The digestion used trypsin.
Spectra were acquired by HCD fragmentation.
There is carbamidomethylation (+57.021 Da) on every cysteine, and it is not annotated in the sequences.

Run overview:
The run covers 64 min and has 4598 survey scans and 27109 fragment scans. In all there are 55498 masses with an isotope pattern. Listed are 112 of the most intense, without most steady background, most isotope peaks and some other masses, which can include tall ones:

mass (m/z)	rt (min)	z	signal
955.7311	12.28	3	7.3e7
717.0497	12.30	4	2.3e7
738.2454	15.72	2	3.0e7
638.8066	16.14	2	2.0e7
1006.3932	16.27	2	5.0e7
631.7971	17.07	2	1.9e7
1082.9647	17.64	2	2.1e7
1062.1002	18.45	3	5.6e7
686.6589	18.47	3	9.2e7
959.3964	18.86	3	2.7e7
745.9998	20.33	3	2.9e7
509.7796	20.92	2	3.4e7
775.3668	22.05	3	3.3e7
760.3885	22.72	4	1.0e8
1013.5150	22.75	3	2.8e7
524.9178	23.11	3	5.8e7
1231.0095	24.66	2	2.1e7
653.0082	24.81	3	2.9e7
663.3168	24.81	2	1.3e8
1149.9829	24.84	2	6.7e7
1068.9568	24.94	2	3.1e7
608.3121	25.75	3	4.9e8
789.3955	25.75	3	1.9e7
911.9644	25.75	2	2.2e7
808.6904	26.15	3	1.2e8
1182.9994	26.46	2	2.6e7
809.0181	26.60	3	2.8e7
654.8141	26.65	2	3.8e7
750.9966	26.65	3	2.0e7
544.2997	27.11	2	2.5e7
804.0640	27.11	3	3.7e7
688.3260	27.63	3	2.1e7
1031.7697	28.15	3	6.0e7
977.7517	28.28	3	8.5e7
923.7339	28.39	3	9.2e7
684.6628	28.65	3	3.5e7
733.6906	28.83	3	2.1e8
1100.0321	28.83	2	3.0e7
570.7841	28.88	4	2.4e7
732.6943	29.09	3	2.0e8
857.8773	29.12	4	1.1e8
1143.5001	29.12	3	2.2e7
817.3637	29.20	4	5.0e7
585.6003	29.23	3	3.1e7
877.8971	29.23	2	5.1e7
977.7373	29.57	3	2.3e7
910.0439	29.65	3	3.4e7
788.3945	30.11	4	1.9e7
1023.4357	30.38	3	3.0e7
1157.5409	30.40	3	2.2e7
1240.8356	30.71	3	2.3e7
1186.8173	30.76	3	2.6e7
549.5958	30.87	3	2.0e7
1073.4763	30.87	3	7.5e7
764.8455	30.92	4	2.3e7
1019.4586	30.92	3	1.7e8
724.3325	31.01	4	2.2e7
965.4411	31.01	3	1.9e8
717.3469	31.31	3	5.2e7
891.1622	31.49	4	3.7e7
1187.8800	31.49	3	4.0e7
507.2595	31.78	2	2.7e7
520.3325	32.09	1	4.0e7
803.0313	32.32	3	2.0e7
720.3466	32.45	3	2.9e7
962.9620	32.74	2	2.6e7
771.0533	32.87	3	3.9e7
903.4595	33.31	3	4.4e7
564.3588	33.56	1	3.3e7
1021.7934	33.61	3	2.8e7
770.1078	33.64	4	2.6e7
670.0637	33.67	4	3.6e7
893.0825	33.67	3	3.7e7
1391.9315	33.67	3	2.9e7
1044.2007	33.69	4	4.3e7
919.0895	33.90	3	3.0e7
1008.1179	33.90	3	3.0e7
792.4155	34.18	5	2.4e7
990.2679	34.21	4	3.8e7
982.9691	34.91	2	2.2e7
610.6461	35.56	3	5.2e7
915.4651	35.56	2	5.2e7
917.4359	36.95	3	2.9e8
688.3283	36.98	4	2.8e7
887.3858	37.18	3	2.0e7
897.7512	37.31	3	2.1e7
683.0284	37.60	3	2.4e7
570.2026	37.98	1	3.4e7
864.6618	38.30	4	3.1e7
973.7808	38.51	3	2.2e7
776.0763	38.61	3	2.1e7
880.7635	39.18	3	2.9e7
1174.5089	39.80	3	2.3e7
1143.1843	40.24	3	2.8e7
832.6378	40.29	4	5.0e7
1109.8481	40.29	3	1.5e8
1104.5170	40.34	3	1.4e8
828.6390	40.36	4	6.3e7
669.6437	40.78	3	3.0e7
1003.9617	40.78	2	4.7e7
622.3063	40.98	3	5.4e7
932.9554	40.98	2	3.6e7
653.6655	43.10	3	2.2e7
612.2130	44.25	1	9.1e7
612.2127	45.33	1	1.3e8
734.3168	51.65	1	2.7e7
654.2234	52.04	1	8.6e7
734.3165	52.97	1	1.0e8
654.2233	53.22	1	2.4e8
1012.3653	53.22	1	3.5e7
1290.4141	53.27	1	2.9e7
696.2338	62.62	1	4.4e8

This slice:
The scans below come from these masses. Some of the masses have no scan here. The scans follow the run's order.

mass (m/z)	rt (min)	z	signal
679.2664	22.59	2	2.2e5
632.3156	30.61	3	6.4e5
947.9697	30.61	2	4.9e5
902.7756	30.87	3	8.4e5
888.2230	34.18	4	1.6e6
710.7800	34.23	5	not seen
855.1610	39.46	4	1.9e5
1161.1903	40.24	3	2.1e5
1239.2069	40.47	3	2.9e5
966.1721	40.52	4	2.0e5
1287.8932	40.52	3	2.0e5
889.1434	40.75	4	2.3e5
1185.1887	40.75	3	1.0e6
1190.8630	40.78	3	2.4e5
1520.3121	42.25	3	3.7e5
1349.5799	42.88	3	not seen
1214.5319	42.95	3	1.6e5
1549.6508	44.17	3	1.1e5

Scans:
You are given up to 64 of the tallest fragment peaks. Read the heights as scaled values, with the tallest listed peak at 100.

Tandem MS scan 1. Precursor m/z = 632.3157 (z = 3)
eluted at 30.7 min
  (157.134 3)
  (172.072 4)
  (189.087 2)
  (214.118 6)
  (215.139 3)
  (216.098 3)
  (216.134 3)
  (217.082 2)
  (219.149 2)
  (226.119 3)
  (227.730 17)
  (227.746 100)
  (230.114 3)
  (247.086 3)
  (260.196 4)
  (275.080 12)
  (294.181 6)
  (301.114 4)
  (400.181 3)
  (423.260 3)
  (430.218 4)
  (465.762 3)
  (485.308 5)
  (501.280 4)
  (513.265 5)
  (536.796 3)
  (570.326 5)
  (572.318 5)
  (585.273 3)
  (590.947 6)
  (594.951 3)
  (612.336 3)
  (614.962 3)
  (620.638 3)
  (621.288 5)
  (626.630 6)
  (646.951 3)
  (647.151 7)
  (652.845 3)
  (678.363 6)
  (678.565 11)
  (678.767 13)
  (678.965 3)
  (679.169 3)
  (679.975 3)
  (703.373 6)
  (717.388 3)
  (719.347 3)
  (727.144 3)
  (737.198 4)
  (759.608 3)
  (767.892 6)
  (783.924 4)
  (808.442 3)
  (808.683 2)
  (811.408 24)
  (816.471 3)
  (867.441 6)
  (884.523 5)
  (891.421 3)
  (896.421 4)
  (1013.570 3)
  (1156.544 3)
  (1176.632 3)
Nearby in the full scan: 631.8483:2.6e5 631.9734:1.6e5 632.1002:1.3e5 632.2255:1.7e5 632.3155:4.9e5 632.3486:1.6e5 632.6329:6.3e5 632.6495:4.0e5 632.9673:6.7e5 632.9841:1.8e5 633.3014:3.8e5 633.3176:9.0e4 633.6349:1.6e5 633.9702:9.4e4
Marked peaks: 214.118: b2, 294.181: y2, 400.181: b4, 513.265: b5, 612.336: b6, 867.441: y7
Likeliest peptide: VNGEIVQSSNTNQMVFK
How sure: 90%
Likely co-fragmented peptide: NCSETQYESKVFYLK (3+), giving 260.196: y2, 275.080: b2, 423.260: y3, 570.326: y4, 884.523: y7, 1013.570: y8, 1176.632: y9

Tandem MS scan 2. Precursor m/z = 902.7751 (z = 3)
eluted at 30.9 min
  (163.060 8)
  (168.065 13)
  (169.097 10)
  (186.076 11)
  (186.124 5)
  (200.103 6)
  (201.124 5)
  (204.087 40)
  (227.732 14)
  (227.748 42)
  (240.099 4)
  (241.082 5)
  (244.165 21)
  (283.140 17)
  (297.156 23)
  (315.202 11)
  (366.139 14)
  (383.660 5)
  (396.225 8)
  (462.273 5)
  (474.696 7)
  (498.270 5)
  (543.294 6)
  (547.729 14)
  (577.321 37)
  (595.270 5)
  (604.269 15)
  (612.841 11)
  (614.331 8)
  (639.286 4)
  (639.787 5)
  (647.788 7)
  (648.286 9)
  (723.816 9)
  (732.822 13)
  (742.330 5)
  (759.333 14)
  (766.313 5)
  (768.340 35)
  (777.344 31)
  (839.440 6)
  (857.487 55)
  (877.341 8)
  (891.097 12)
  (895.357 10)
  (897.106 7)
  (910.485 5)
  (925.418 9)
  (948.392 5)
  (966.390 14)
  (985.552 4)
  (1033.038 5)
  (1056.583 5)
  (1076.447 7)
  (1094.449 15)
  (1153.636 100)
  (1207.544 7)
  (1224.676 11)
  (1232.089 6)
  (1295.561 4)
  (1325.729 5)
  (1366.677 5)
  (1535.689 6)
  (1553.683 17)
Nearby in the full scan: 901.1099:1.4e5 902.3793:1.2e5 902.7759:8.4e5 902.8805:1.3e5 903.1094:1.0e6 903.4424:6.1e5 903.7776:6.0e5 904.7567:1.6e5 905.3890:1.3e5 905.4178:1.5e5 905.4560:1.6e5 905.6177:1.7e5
Marked peaks: 169.097: internal-AP, 200.103: internal-QA, 201.124: internal-LS, 241.082: b2-H2O, 244.165: y2, 283.140: internal-QPG, 297.156: internal-PAQ, 315.202: y3, 396.225: internal-PGQL, 462.273: y4, 474.696: b10-H2O^2, 543.294: internal-PGQLF, 547.729: b11^2, 577.321: y11^2, 595.270: b12-H2O^2, 604.269: b12^2, 612.841: y12^2, 614.331: internal-PGQLFA, 647.788: b13^2, 648.286: b13^2 isotope, 732.822: b15-H2O^2, 768.340: b16-H2O^2, 777.344: b16^2, 857.487: y8, 877.341: b9-H2O, 895.357: b9, 897.106: precursor-NH3^3, 925.418: b19^2, 966.390: b10, 985.552: y9, 1056.583: y10, 1076.447: b11-H2O, 1094.449: b11, 1153.636: y11, 1207.544: b12, 1224.676: y12, 1232.089: b25^2, 1325.729: y13, 1553.683: b16
Likeliest peptide: EEEAHGGGQAQLSSTAPAQPGQLFAPK
How sure: 99%

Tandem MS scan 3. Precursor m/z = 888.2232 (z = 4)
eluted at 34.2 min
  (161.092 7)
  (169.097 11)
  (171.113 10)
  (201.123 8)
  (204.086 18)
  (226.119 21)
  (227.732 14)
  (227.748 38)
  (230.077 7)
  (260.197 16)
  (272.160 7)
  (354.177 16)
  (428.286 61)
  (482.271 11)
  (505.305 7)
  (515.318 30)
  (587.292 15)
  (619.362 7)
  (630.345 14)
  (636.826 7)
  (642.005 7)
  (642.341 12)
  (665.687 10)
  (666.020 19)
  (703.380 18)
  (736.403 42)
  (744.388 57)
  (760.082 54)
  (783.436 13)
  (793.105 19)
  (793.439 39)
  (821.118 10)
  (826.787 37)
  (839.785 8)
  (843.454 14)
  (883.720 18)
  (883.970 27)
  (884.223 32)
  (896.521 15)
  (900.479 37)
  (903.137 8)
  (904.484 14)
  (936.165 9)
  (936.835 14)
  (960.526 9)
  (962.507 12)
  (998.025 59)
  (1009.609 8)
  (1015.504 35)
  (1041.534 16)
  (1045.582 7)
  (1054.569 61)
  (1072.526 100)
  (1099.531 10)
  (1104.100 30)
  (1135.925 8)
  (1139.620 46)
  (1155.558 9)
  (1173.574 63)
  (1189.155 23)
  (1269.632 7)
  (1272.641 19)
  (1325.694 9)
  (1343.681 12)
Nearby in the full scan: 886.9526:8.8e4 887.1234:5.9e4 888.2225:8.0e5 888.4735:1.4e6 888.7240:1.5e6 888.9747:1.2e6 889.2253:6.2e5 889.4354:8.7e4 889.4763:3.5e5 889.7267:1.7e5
Marked peaks: 161.092: a2, 169.097: internal-PA, 171.113: internal-VA, 201.123: internal-VT, 226.119: internal-PQ, 230.077: internal-ND, 260.197: y2, 272.160: internal-AVT, 354.177: internal-PQQ, 428.286: y4, 482.271: internal-PQQK, 505.305: b9^2, 515.318: y5, 587.292: y12^2, 619.362: b11^2, 630.345: y6, 636.826: y13^2, 642.005: b17^3, 642.341: b17^3 isotope, 665.687: b18^3, 666.020: b18^3 isotope, 703.380: b19^3, 736.403: b20^3, 744.388: y7, 760.082: b21^3, 783.436: b7, 793.105: b22^3, 793.439: b22^3 isotope, 826.787: b23^3, 843.454: y8, 883.720: precursor-H2O^4, 883.970: precursor-NH3^4, 884.223: precursor-NH3^4 isotope, 896.521: b8, 900.479: y9, 903.137: b26^3, 936.165: b27^3, 962.507: b17^2, 998.025: b18^2, 1009.609: b9, 1015.504: y10, 1041.534: b30^3, 1054.569: b19^2, 1072.526: y11, 1104.100: b20^2, 1139.620: b21^2, 1155.558: y12-H2O, 1173.574: y12, 1189.155: b22^2, 1272.641: y13, 1325.694: b25^2, 1343.681: y14
Likeliest peptide: TSPQQKLIIVEGCQRQGAIVAVTGDGVNDSPALK
How sure: 99%

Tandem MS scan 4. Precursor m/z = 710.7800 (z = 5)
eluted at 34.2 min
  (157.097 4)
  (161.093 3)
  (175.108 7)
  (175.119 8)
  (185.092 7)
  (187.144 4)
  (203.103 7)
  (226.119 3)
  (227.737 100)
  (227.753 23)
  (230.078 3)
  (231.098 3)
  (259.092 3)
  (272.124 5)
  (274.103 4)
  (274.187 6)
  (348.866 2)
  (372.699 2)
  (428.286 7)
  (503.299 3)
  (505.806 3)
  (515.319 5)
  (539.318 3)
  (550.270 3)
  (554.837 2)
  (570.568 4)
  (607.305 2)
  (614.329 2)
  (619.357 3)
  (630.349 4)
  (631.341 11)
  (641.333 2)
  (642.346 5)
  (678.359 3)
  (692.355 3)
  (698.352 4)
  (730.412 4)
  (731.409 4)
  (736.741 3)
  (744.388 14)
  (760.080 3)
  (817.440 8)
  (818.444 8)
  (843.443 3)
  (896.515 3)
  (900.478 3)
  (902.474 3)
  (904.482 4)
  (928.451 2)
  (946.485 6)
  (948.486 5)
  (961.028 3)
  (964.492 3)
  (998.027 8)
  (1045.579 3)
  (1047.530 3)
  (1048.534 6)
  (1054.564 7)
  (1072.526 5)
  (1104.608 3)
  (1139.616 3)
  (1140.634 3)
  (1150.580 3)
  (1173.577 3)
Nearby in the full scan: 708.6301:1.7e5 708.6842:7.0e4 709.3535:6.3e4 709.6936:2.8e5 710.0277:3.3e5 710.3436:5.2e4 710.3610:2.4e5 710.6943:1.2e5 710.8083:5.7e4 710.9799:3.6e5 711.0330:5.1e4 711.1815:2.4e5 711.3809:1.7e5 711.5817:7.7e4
Same neutral mass as scan 3, in a different charge state and at about the same time. The peaks in common include scan 3's y4, y5, y6, y7, y8, y9, y11 and y12.
Marked peaks: 161.093: a2, 230.078: internal-GDG, 272.124: internal-DGV, 274.103: internal-TGD, 372.699: y7^2, 428.286: y4, 515.319: y5, 554.837: b10^2, 619.357: b11^2, 630.349: y6, 744.388: y7, 760.080: b21^3, 843.443: y8, 896.515: b8, 900.478: y9, 998.027: b18^2, 1045.579: b19-H2O^2, 1054.564: b19^2, 1072.526: y11, 1139.616: b21^2, 1173.577: y12
Likeliest peptide: TSPQQKLIIVEGCQRQGAIVAVTGDGVNDSPALK
How sure: 90%

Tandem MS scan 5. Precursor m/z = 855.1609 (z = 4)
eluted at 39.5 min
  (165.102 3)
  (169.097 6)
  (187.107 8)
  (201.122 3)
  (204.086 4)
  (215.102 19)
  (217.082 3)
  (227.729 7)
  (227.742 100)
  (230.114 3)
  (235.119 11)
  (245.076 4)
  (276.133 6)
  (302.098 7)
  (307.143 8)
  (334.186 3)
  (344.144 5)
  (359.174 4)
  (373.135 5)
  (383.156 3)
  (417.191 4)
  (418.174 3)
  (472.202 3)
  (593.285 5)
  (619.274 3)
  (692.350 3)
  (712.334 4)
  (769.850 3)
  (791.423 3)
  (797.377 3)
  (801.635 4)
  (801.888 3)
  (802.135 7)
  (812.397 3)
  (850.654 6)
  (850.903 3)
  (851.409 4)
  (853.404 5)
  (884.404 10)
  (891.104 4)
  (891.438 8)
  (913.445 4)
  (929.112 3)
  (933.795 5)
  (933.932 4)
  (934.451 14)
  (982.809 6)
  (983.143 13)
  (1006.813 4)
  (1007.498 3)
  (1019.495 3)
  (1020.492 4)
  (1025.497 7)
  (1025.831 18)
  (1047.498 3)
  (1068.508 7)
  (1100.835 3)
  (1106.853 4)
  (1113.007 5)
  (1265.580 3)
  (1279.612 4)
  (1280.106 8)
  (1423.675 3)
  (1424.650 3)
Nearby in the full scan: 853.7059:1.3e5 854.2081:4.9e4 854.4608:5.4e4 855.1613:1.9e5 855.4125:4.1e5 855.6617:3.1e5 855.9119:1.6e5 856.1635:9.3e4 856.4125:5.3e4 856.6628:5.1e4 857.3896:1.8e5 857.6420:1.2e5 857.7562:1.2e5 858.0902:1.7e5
Marked peaks: 187.107: a2, 215.102: b2, 230.114: internal-TGA, 276.133: internal-GAF, 302.098: internal-DEG, 307.143: y2, 334.186: internal-PHV, 344.144: b3, 359.174: internal-VMQ, 373.135: internal-DEGA, 383.156: b4-H2O, 417.191: y3-H2O, 418.174: y3-NH3, 472.202: b5, 593.285: internal-PHVMQ, 619.274: b6, 692.350: internal-PHVMQV, 712.334: y13^2, 769.850: y14^2, 801.635: y29^4, 801.888: y29^4 isotope, 802.135: y29^4 2nd isotope, 812.397: y6, 850.654: precursor-H2O^4, 850.903: precursor-NH3^4, 853.404: y23^3, 884.404: y16^2, 891.104: y24^3, 891.438: y24^3 isotope, 913.445: y7, 933.795: y25^3, 933.932: y17^2, 982.809: y26^3, 983.143: y26^3 isotope, 1025.497: y28^3, 1025.831: y28^3 isotope, 1047.498: y19^2, 1068.508: y29^3, 1106.853: y30^3, 1113.007: y20^2, 1265.580: y11, 1279.612: y23^2, 1280.106: y23^2 isotope, 1423.675: y13
Likeliest peptide: VDEGAFQLPHVMQVVTQDGTGASHTTYLQCK
How sure: 99%

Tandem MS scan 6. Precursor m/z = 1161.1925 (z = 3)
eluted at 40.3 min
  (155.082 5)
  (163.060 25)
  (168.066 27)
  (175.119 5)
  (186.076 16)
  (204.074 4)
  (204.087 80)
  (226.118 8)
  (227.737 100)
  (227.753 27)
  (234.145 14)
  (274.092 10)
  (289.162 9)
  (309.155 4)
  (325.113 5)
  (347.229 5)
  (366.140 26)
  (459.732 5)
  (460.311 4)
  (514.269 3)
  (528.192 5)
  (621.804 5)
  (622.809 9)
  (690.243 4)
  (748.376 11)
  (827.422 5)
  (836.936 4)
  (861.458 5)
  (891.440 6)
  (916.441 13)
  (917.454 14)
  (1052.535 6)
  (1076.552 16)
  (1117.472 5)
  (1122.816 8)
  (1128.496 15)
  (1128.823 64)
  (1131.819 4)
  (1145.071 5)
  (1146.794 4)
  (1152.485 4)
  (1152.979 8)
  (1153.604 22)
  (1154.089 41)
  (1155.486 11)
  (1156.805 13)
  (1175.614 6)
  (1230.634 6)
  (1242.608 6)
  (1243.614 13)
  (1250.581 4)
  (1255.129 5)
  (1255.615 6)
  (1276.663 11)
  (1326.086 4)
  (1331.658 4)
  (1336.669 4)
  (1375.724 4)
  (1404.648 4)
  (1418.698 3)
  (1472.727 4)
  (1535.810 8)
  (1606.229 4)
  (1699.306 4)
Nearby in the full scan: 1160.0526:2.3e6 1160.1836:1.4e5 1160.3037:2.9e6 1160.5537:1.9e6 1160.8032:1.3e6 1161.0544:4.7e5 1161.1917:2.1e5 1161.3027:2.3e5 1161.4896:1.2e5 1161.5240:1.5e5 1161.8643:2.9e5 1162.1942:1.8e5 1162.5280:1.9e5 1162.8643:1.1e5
Marked peaks: no ion series assigned
Likeliest peptide: none found

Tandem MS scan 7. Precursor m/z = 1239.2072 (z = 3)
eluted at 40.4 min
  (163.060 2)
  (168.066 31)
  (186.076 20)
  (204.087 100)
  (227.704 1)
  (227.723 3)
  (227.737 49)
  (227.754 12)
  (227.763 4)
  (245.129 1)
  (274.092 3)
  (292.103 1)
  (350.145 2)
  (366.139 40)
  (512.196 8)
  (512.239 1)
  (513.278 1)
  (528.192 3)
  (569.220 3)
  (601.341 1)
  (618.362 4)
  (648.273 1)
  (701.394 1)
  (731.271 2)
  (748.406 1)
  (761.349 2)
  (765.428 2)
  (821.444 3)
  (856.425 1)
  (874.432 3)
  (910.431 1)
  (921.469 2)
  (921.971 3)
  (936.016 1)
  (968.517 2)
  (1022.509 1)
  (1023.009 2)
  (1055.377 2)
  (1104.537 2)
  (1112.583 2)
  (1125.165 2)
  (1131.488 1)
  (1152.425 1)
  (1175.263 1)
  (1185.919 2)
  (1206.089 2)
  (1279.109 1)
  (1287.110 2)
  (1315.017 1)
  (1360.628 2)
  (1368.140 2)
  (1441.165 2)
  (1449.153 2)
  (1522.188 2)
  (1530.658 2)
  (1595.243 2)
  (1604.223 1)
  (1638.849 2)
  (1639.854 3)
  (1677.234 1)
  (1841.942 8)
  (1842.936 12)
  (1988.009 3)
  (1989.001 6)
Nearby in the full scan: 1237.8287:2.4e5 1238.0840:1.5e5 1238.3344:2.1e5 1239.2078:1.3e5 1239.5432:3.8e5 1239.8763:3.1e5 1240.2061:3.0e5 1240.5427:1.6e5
Marked peaks: 168.066: HexNAc-2H2O, 186.076: HexNAc-H2O, 204.087: HexNAc, 245.129: internal-FP, 366.139: HexHexNAc, 512.196: HexHexNAcFuc, 528.192: Hex2HexNAc, 618.362: y5, 748.406: y6-NH3, 761.349: b7, 765.428: y6, 856.425: b8-H2O, 874.432: b8, 921.469: Y1^2, 921.971: Y1^2 isotope, 1023.009: Y2^2, 1638.849: Y0, 1639.854: Y0 isotope, 1841.942: Y1, 1842.936: Y1 isotope
Likeliest peptide: MTQESALIFPFLNK, glycosylated (about 2077 Da of glycan, composition uncertain)
How sure: 90%

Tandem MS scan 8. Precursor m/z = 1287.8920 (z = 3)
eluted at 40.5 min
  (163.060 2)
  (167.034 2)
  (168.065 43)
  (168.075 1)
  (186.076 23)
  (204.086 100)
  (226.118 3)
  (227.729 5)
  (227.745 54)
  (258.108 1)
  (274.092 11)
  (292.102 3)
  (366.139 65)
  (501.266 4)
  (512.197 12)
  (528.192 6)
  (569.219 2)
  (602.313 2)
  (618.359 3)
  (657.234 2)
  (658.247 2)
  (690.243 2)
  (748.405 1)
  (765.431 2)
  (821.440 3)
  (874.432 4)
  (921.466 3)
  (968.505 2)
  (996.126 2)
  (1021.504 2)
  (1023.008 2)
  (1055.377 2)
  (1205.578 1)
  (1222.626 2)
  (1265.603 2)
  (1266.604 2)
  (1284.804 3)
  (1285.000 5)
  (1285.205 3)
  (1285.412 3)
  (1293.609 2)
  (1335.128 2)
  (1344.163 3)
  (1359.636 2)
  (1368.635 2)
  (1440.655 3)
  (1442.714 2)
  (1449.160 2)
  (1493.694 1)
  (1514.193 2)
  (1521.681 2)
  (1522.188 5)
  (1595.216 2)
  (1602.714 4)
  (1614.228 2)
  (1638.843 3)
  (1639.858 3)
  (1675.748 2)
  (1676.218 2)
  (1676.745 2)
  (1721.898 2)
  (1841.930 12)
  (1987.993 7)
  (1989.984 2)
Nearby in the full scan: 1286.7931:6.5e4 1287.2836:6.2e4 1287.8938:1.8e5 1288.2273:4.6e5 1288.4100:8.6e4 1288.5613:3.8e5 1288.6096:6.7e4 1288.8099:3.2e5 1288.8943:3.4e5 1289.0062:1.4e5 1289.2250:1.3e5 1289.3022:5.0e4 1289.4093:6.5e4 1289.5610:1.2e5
Marked peaks: 168.065: HexNAc-2H2O, 186.076: HexNAc-H2O, 204.086: HexNAc, 258.108: internal-QE, 274.092: NeuAc-H2O, 292.102: NeuAc, 366.139: HexHexNAc, 512.197: HexHexNAcFuc, 528.192: Hex2HexNAc, 618.359: y5, 657.234: HexHexNAcNeuAc, 748.405: y6-NH3, 765.431: y6, 874.432: b8, 921.466: Y1^2, 1021.504: b9, 1023.008: Y2^2, 1265.603: b11, 1266.604: b11 isotope, 1638.843: Y0, 1639.858: Y0 isotope, 1841.930: Y1, 1987.993: Y1+Fuc
Likeliest peptide: MTQESALIFPFLN[Glycan:HexNAc4Hex6Fuc1NeuAc1]K as its M+1 isotope
How sure: 90%

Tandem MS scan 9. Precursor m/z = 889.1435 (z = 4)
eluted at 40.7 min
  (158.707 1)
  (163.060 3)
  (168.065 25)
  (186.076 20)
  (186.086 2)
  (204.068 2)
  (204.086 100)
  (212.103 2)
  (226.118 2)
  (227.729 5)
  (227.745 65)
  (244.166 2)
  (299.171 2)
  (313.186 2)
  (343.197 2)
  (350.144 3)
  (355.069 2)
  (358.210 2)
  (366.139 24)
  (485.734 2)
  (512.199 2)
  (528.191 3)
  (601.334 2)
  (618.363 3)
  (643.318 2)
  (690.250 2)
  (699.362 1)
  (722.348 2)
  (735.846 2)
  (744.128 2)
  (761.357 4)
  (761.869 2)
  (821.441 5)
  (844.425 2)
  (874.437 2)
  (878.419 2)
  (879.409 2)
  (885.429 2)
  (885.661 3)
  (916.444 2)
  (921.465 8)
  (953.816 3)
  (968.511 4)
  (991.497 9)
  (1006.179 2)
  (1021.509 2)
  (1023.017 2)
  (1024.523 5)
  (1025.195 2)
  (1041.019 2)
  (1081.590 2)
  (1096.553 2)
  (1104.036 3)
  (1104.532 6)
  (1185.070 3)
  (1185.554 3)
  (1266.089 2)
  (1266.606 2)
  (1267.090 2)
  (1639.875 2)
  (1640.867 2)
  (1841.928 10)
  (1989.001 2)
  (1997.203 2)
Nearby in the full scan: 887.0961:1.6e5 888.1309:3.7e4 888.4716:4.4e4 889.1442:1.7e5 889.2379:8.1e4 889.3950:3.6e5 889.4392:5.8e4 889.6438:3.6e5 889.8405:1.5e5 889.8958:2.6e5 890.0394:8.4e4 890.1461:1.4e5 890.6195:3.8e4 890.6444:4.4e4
Marked peaks: 168.065: HexNAc-2H2O, 186.076: HexNAc-H2O, 204.086: HexNAc, 358.210: internal-IFP, 366.139: HexHexNAc, 512.199: HexHexNAcFuc, 528.191: Hex2HexNAc, 601.334: y5-NH3, 618.363: y5, 761.357: b7, 874.437: b8, 921.465: Y1^2, 1021.509: b9, 1023.017: Y2^2, 1104.036: Y3^2, 1104.532: Y3^2 isotope, 1185.070: Y4^2, 1266.089: Y5^2, 1841.928: Y1
Likeliest peptide: MTQESALIFPFLNK, glycosylated (about 1915 Da of glycan, composition uncertain)
How sure: 90%

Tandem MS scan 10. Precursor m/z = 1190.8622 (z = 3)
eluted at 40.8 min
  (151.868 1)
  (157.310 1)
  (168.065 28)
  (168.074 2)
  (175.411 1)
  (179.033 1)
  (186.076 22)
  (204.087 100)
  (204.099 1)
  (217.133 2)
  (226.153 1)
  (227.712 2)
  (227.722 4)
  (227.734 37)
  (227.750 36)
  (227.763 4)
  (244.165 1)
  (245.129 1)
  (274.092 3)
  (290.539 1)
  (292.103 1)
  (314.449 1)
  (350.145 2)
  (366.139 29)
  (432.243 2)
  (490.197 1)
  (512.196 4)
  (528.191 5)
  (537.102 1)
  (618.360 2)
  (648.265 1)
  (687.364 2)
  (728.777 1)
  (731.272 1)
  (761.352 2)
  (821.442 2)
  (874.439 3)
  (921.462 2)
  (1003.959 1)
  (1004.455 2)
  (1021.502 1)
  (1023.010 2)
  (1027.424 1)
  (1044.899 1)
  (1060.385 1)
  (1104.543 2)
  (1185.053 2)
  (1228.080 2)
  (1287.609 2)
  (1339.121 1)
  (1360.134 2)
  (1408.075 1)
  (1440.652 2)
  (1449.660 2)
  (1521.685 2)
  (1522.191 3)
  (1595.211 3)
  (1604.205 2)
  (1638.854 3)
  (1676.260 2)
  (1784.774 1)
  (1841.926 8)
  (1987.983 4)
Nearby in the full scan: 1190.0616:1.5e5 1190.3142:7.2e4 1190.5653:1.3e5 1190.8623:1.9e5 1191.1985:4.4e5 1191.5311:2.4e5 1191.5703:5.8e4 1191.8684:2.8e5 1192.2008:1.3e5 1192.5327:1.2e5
Marked peaks: 168.065: HexNAc-2H2O, 186.076: HexNAc-H2O, 204.087: HexNAc, 217.133: internal-FP-CO, 245.129: internal-FP, 366.139: HexHexNAc, 490.197: b4, 512.196: HexHexNAcFuc, 528.191: Hex2HexNAc, 618.360: y5, 648.265: b6, 761.352: b7, 874.439: b8, 1021.502: b9, 1023.010: Y2^2, 1185.053: Y4^2, 1638.854: Y0, 1841.926: Y1, 1987.983: Y1+Fuc
Likeliest peptide: MTQESALIFPFLNK, glycosylated (about 1931 Da of glycan, composition uncertain), taking the precursor as the M+1 isotope peak
How sure: 90%

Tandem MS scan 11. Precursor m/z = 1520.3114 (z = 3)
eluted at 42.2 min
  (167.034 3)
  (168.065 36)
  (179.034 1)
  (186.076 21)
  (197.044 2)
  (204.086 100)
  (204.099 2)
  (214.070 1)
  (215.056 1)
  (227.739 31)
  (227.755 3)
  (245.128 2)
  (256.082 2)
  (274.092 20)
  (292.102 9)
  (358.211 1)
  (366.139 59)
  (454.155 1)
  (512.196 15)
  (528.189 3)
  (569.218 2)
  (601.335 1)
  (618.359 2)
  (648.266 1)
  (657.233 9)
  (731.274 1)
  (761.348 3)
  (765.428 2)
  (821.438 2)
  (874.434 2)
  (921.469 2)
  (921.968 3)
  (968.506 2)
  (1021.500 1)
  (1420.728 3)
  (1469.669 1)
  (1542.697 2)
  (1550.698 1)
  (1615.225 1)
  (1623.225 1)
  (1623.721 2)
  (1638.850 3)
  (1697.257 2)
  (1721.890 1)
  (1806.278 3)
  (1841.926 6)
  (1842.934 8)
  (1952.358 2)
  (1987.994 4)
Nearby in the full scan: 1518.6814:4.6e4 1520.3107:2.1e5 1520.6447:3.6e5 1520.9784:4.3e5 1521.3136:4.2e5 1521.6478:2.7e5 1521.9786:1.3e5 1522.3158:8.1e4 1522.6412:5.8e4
Marked peaks: 168.065: HexNAc-2H2O, 186.076: HexNAc-H2O, 204.086: HexNAc, 245.128: internal-FP, 274.092: NeuAc-H2O, 292.102: NeuAc, 358.211: internal-IFP, 366.139: HexHexNAc, 512.196: HexHexNAcFuc, 528.189: Hex2HexNAc, 601.335: y5-NH3, 618.359: y5, 648.266: b6, 657.233: HexHexNAcNeuAc, 761.348: b7, 765.428: y6, 874.434: b8, 921.469: Y1^2, 921.968: Y1^2 isotope, 1021.500: b9, 1638.850: Y0, 1841.926: Y1, 1842.934: Y1 isotope, 1987.994: Y1+Fuc
Likeliest peptide: MTQESALIFPFLN[Glycan:HexNAc6Hex6Fuc1NeuAc2]K as its M+1 isotope
How sure: 90%

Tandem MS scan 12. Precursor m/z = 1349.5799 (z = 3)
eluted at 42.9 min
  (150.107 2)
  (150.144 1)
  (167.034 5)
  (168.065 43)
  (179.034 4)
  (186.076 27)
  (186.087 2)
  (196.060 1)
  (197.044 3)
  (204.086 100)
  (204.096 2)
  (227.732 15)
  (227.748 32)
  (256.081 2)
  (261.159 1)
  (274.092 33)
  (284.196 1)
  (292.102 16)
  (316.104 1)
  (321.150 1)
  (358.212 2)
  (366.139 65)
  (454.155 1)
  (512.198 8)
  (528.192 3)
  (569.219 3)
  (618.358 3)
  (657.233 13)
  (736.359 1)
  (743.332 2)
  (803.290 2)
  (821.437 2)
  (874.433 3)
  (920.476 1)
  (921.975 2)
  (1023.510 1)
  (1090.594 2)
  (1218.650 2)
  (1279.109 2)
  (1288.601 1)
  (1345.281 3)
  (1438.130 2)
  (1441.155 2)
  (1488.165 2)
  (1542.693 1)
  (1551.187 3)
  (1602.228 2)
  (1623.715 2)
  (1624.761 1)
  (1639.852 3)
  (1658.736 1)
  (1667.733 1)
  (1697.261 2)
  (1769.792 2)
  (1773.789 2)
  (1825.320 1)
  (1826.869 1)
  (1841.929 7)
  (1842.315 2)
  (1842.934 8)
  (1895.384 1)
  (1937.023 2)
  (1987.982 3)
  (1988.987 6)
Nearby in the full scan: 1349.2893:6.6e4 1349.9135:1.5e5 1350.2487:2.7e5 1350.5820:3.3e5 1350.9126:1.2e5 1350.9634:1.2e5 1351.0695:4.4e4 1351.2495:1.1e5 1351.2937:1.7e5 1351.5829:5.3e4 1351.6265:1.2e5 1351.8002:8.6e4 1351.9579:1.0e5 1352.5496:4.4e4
Marked peaks: 168.065: HexNAc-2H2O, 186.076: HexNAc-H2O, 204.086: HexNAc, 261.159: y2, 274.092: NeuAc-H2O, 292.102: NeuAc, 358.212: internal-IFP, 366.139: HexHexNAc, 528.192: Hex2HexNAc, 618.358: y5, 657.233: HexHexNAcNeuAc, 736.359: Y3^3, 743.332: b7-H2O, 874.433: b8, 1841.929: Y1, 1842.934: Y1 isotope
Likeliest peptide: MTQESALIFPFLNK, glycosylated (about 2408 Da of glycan, composition uncertain)
How sure: 90%

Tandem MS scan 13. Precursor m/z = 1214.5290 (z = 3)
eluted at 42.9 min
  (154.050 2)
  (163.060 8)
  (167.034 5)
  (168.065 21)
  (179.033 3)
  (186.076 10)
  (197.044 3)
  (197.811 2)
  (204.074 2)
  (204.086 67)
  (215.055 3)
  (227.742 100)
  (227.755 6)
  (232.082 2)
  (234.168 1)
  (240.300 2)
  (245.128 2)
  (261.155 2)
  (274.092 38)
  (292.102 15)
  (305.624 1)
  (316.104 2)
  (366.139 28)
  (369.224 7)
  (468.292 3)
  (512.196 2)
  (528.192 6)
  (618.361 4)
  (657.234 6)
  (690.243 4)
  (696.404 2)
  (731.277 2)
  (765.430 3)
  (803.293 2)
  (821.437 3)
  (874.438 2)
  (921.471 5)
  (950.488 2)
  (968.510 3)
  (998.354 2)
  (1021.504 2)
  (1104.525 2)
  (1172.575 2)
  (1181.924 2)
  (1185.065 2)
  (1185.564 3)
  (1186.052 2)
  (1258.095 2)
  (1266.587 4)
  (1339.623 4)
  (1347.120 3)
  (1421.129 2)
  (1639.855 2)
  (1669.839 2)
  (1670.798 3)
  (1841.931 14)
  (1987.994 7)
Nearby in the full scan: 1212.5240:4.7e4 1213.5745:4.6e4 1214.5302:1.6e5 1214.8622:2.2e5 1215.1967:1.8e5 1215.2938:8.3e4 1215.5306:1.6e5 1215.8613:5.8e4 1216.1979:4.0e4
Marked peaks: 168.065: HexNAc-2H2O, 186.076: HexNAc-H2O, 204.086: HexNAc, 245.128: internal-FP, 261.155: y2, 274.092: NeuAc-H2O, 292.102: NeuAc, 366.139: HexHexNAc, 512.196: HexHexNAcFuc, 528.192: Hex2HexNAc, 618.361: y5, 657.234: HexHexNAcNeuAc, 765.430: y6, 874.438: b8, 921.471: Y1^2, 1021.504: b9, 1185.065: Y4^2, 1185.564: Y4^2 isotope, 1841.931: Y1, 1987.994: Y1+Fuc
Likeliest peptide: MTQESALIFPFLNK, glycosylated (about 2003 Da of glycan, composition uncertain)
How sure: 90%

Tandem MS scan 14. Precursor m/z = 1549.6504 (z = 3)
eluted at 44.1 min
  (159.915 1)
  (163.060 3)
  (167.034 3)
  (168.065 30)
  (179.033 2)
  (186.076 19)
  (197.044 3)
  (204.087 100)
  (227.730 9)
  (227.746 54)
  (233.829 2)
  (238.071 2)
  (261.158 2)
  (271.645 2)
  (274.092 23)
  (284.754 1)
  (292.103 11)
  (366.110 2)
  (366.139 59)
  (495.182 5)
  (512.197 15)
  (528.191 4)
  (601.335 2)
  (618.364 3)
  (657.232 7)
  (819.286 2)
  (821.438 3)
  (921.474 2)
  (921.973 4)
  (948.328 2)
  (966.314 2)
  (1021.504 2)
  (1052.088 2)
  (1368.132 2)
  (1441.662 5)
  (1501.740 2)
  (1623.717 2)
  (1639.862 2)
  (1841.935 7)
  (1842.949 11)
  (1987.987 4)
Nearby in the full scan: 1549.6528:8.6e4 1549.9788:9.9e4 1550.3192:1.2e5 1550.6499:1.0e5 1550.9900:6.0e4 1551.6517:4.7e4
Marked peaks: no ion series assigned
Likeliest peptide: none found

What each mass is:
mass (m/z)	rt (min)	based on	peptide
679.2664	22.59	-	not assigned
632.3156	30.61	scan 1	VNGEIVQSSNTNQMVFK
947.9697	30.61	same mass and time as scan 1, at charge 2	VNGEIVQSSNTNQMVFK
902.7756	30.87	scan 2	EEEAHGGGQAQLSSTAPAQPGQLFAPK
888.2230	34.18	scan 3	TSPQQKLIIVEGCQRQGAIVAVTGDGVNDSPALK
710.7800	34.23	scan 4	TSPQQKLIIVEGCQRQGAIVAVTGDGVNDSPALK
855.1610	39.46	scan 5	VDEGAFQLPHVMQVVTQDGTGASHTTYLQCK
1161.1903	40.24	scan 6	not assigned
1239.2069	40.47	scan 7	MTQESALIFPFLNK with an N-glycan of about 2077 Da, composition not settled
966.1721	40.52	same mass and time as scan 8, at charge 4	MTQESALIFPFLN[Glycan:HexNAc4Hex6Fuc1NeuAc1]K as its M+1 isotope
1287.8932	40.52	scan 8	MTQESALIFPFLN[Glycan:HexNAc4Hex6Fuc1NeuAc1]K as its M+1 isotope
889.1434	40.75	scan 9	MTQESALIFPFLNK plus an N-glycan near 1915 Da; its composition is open
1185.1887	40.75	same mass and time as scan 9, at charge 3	MTQESALIFPFLNK plus an N-glycan near 1915 Da; its composition is open
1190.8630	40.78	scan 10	MTQESALIFPFLNK, glycosylated (about 1931 Da of glycan, composition uncertain), taking the precursor as the M+1 isotope peak
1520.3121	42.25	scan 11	MTQESALIFPFLN[Glycan:HexNAc6Hex6Fuc1NeuAc2]K as its M+1 isotope
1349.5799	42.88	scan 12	MTQESALIFPFLNK with an N-glycan of about 2408 Da, composition not settled
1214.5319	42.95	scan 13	MTQESALIFPFLNK with an N-glycan of about 2003 Da, composition not settled
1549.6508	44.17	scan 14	not assigned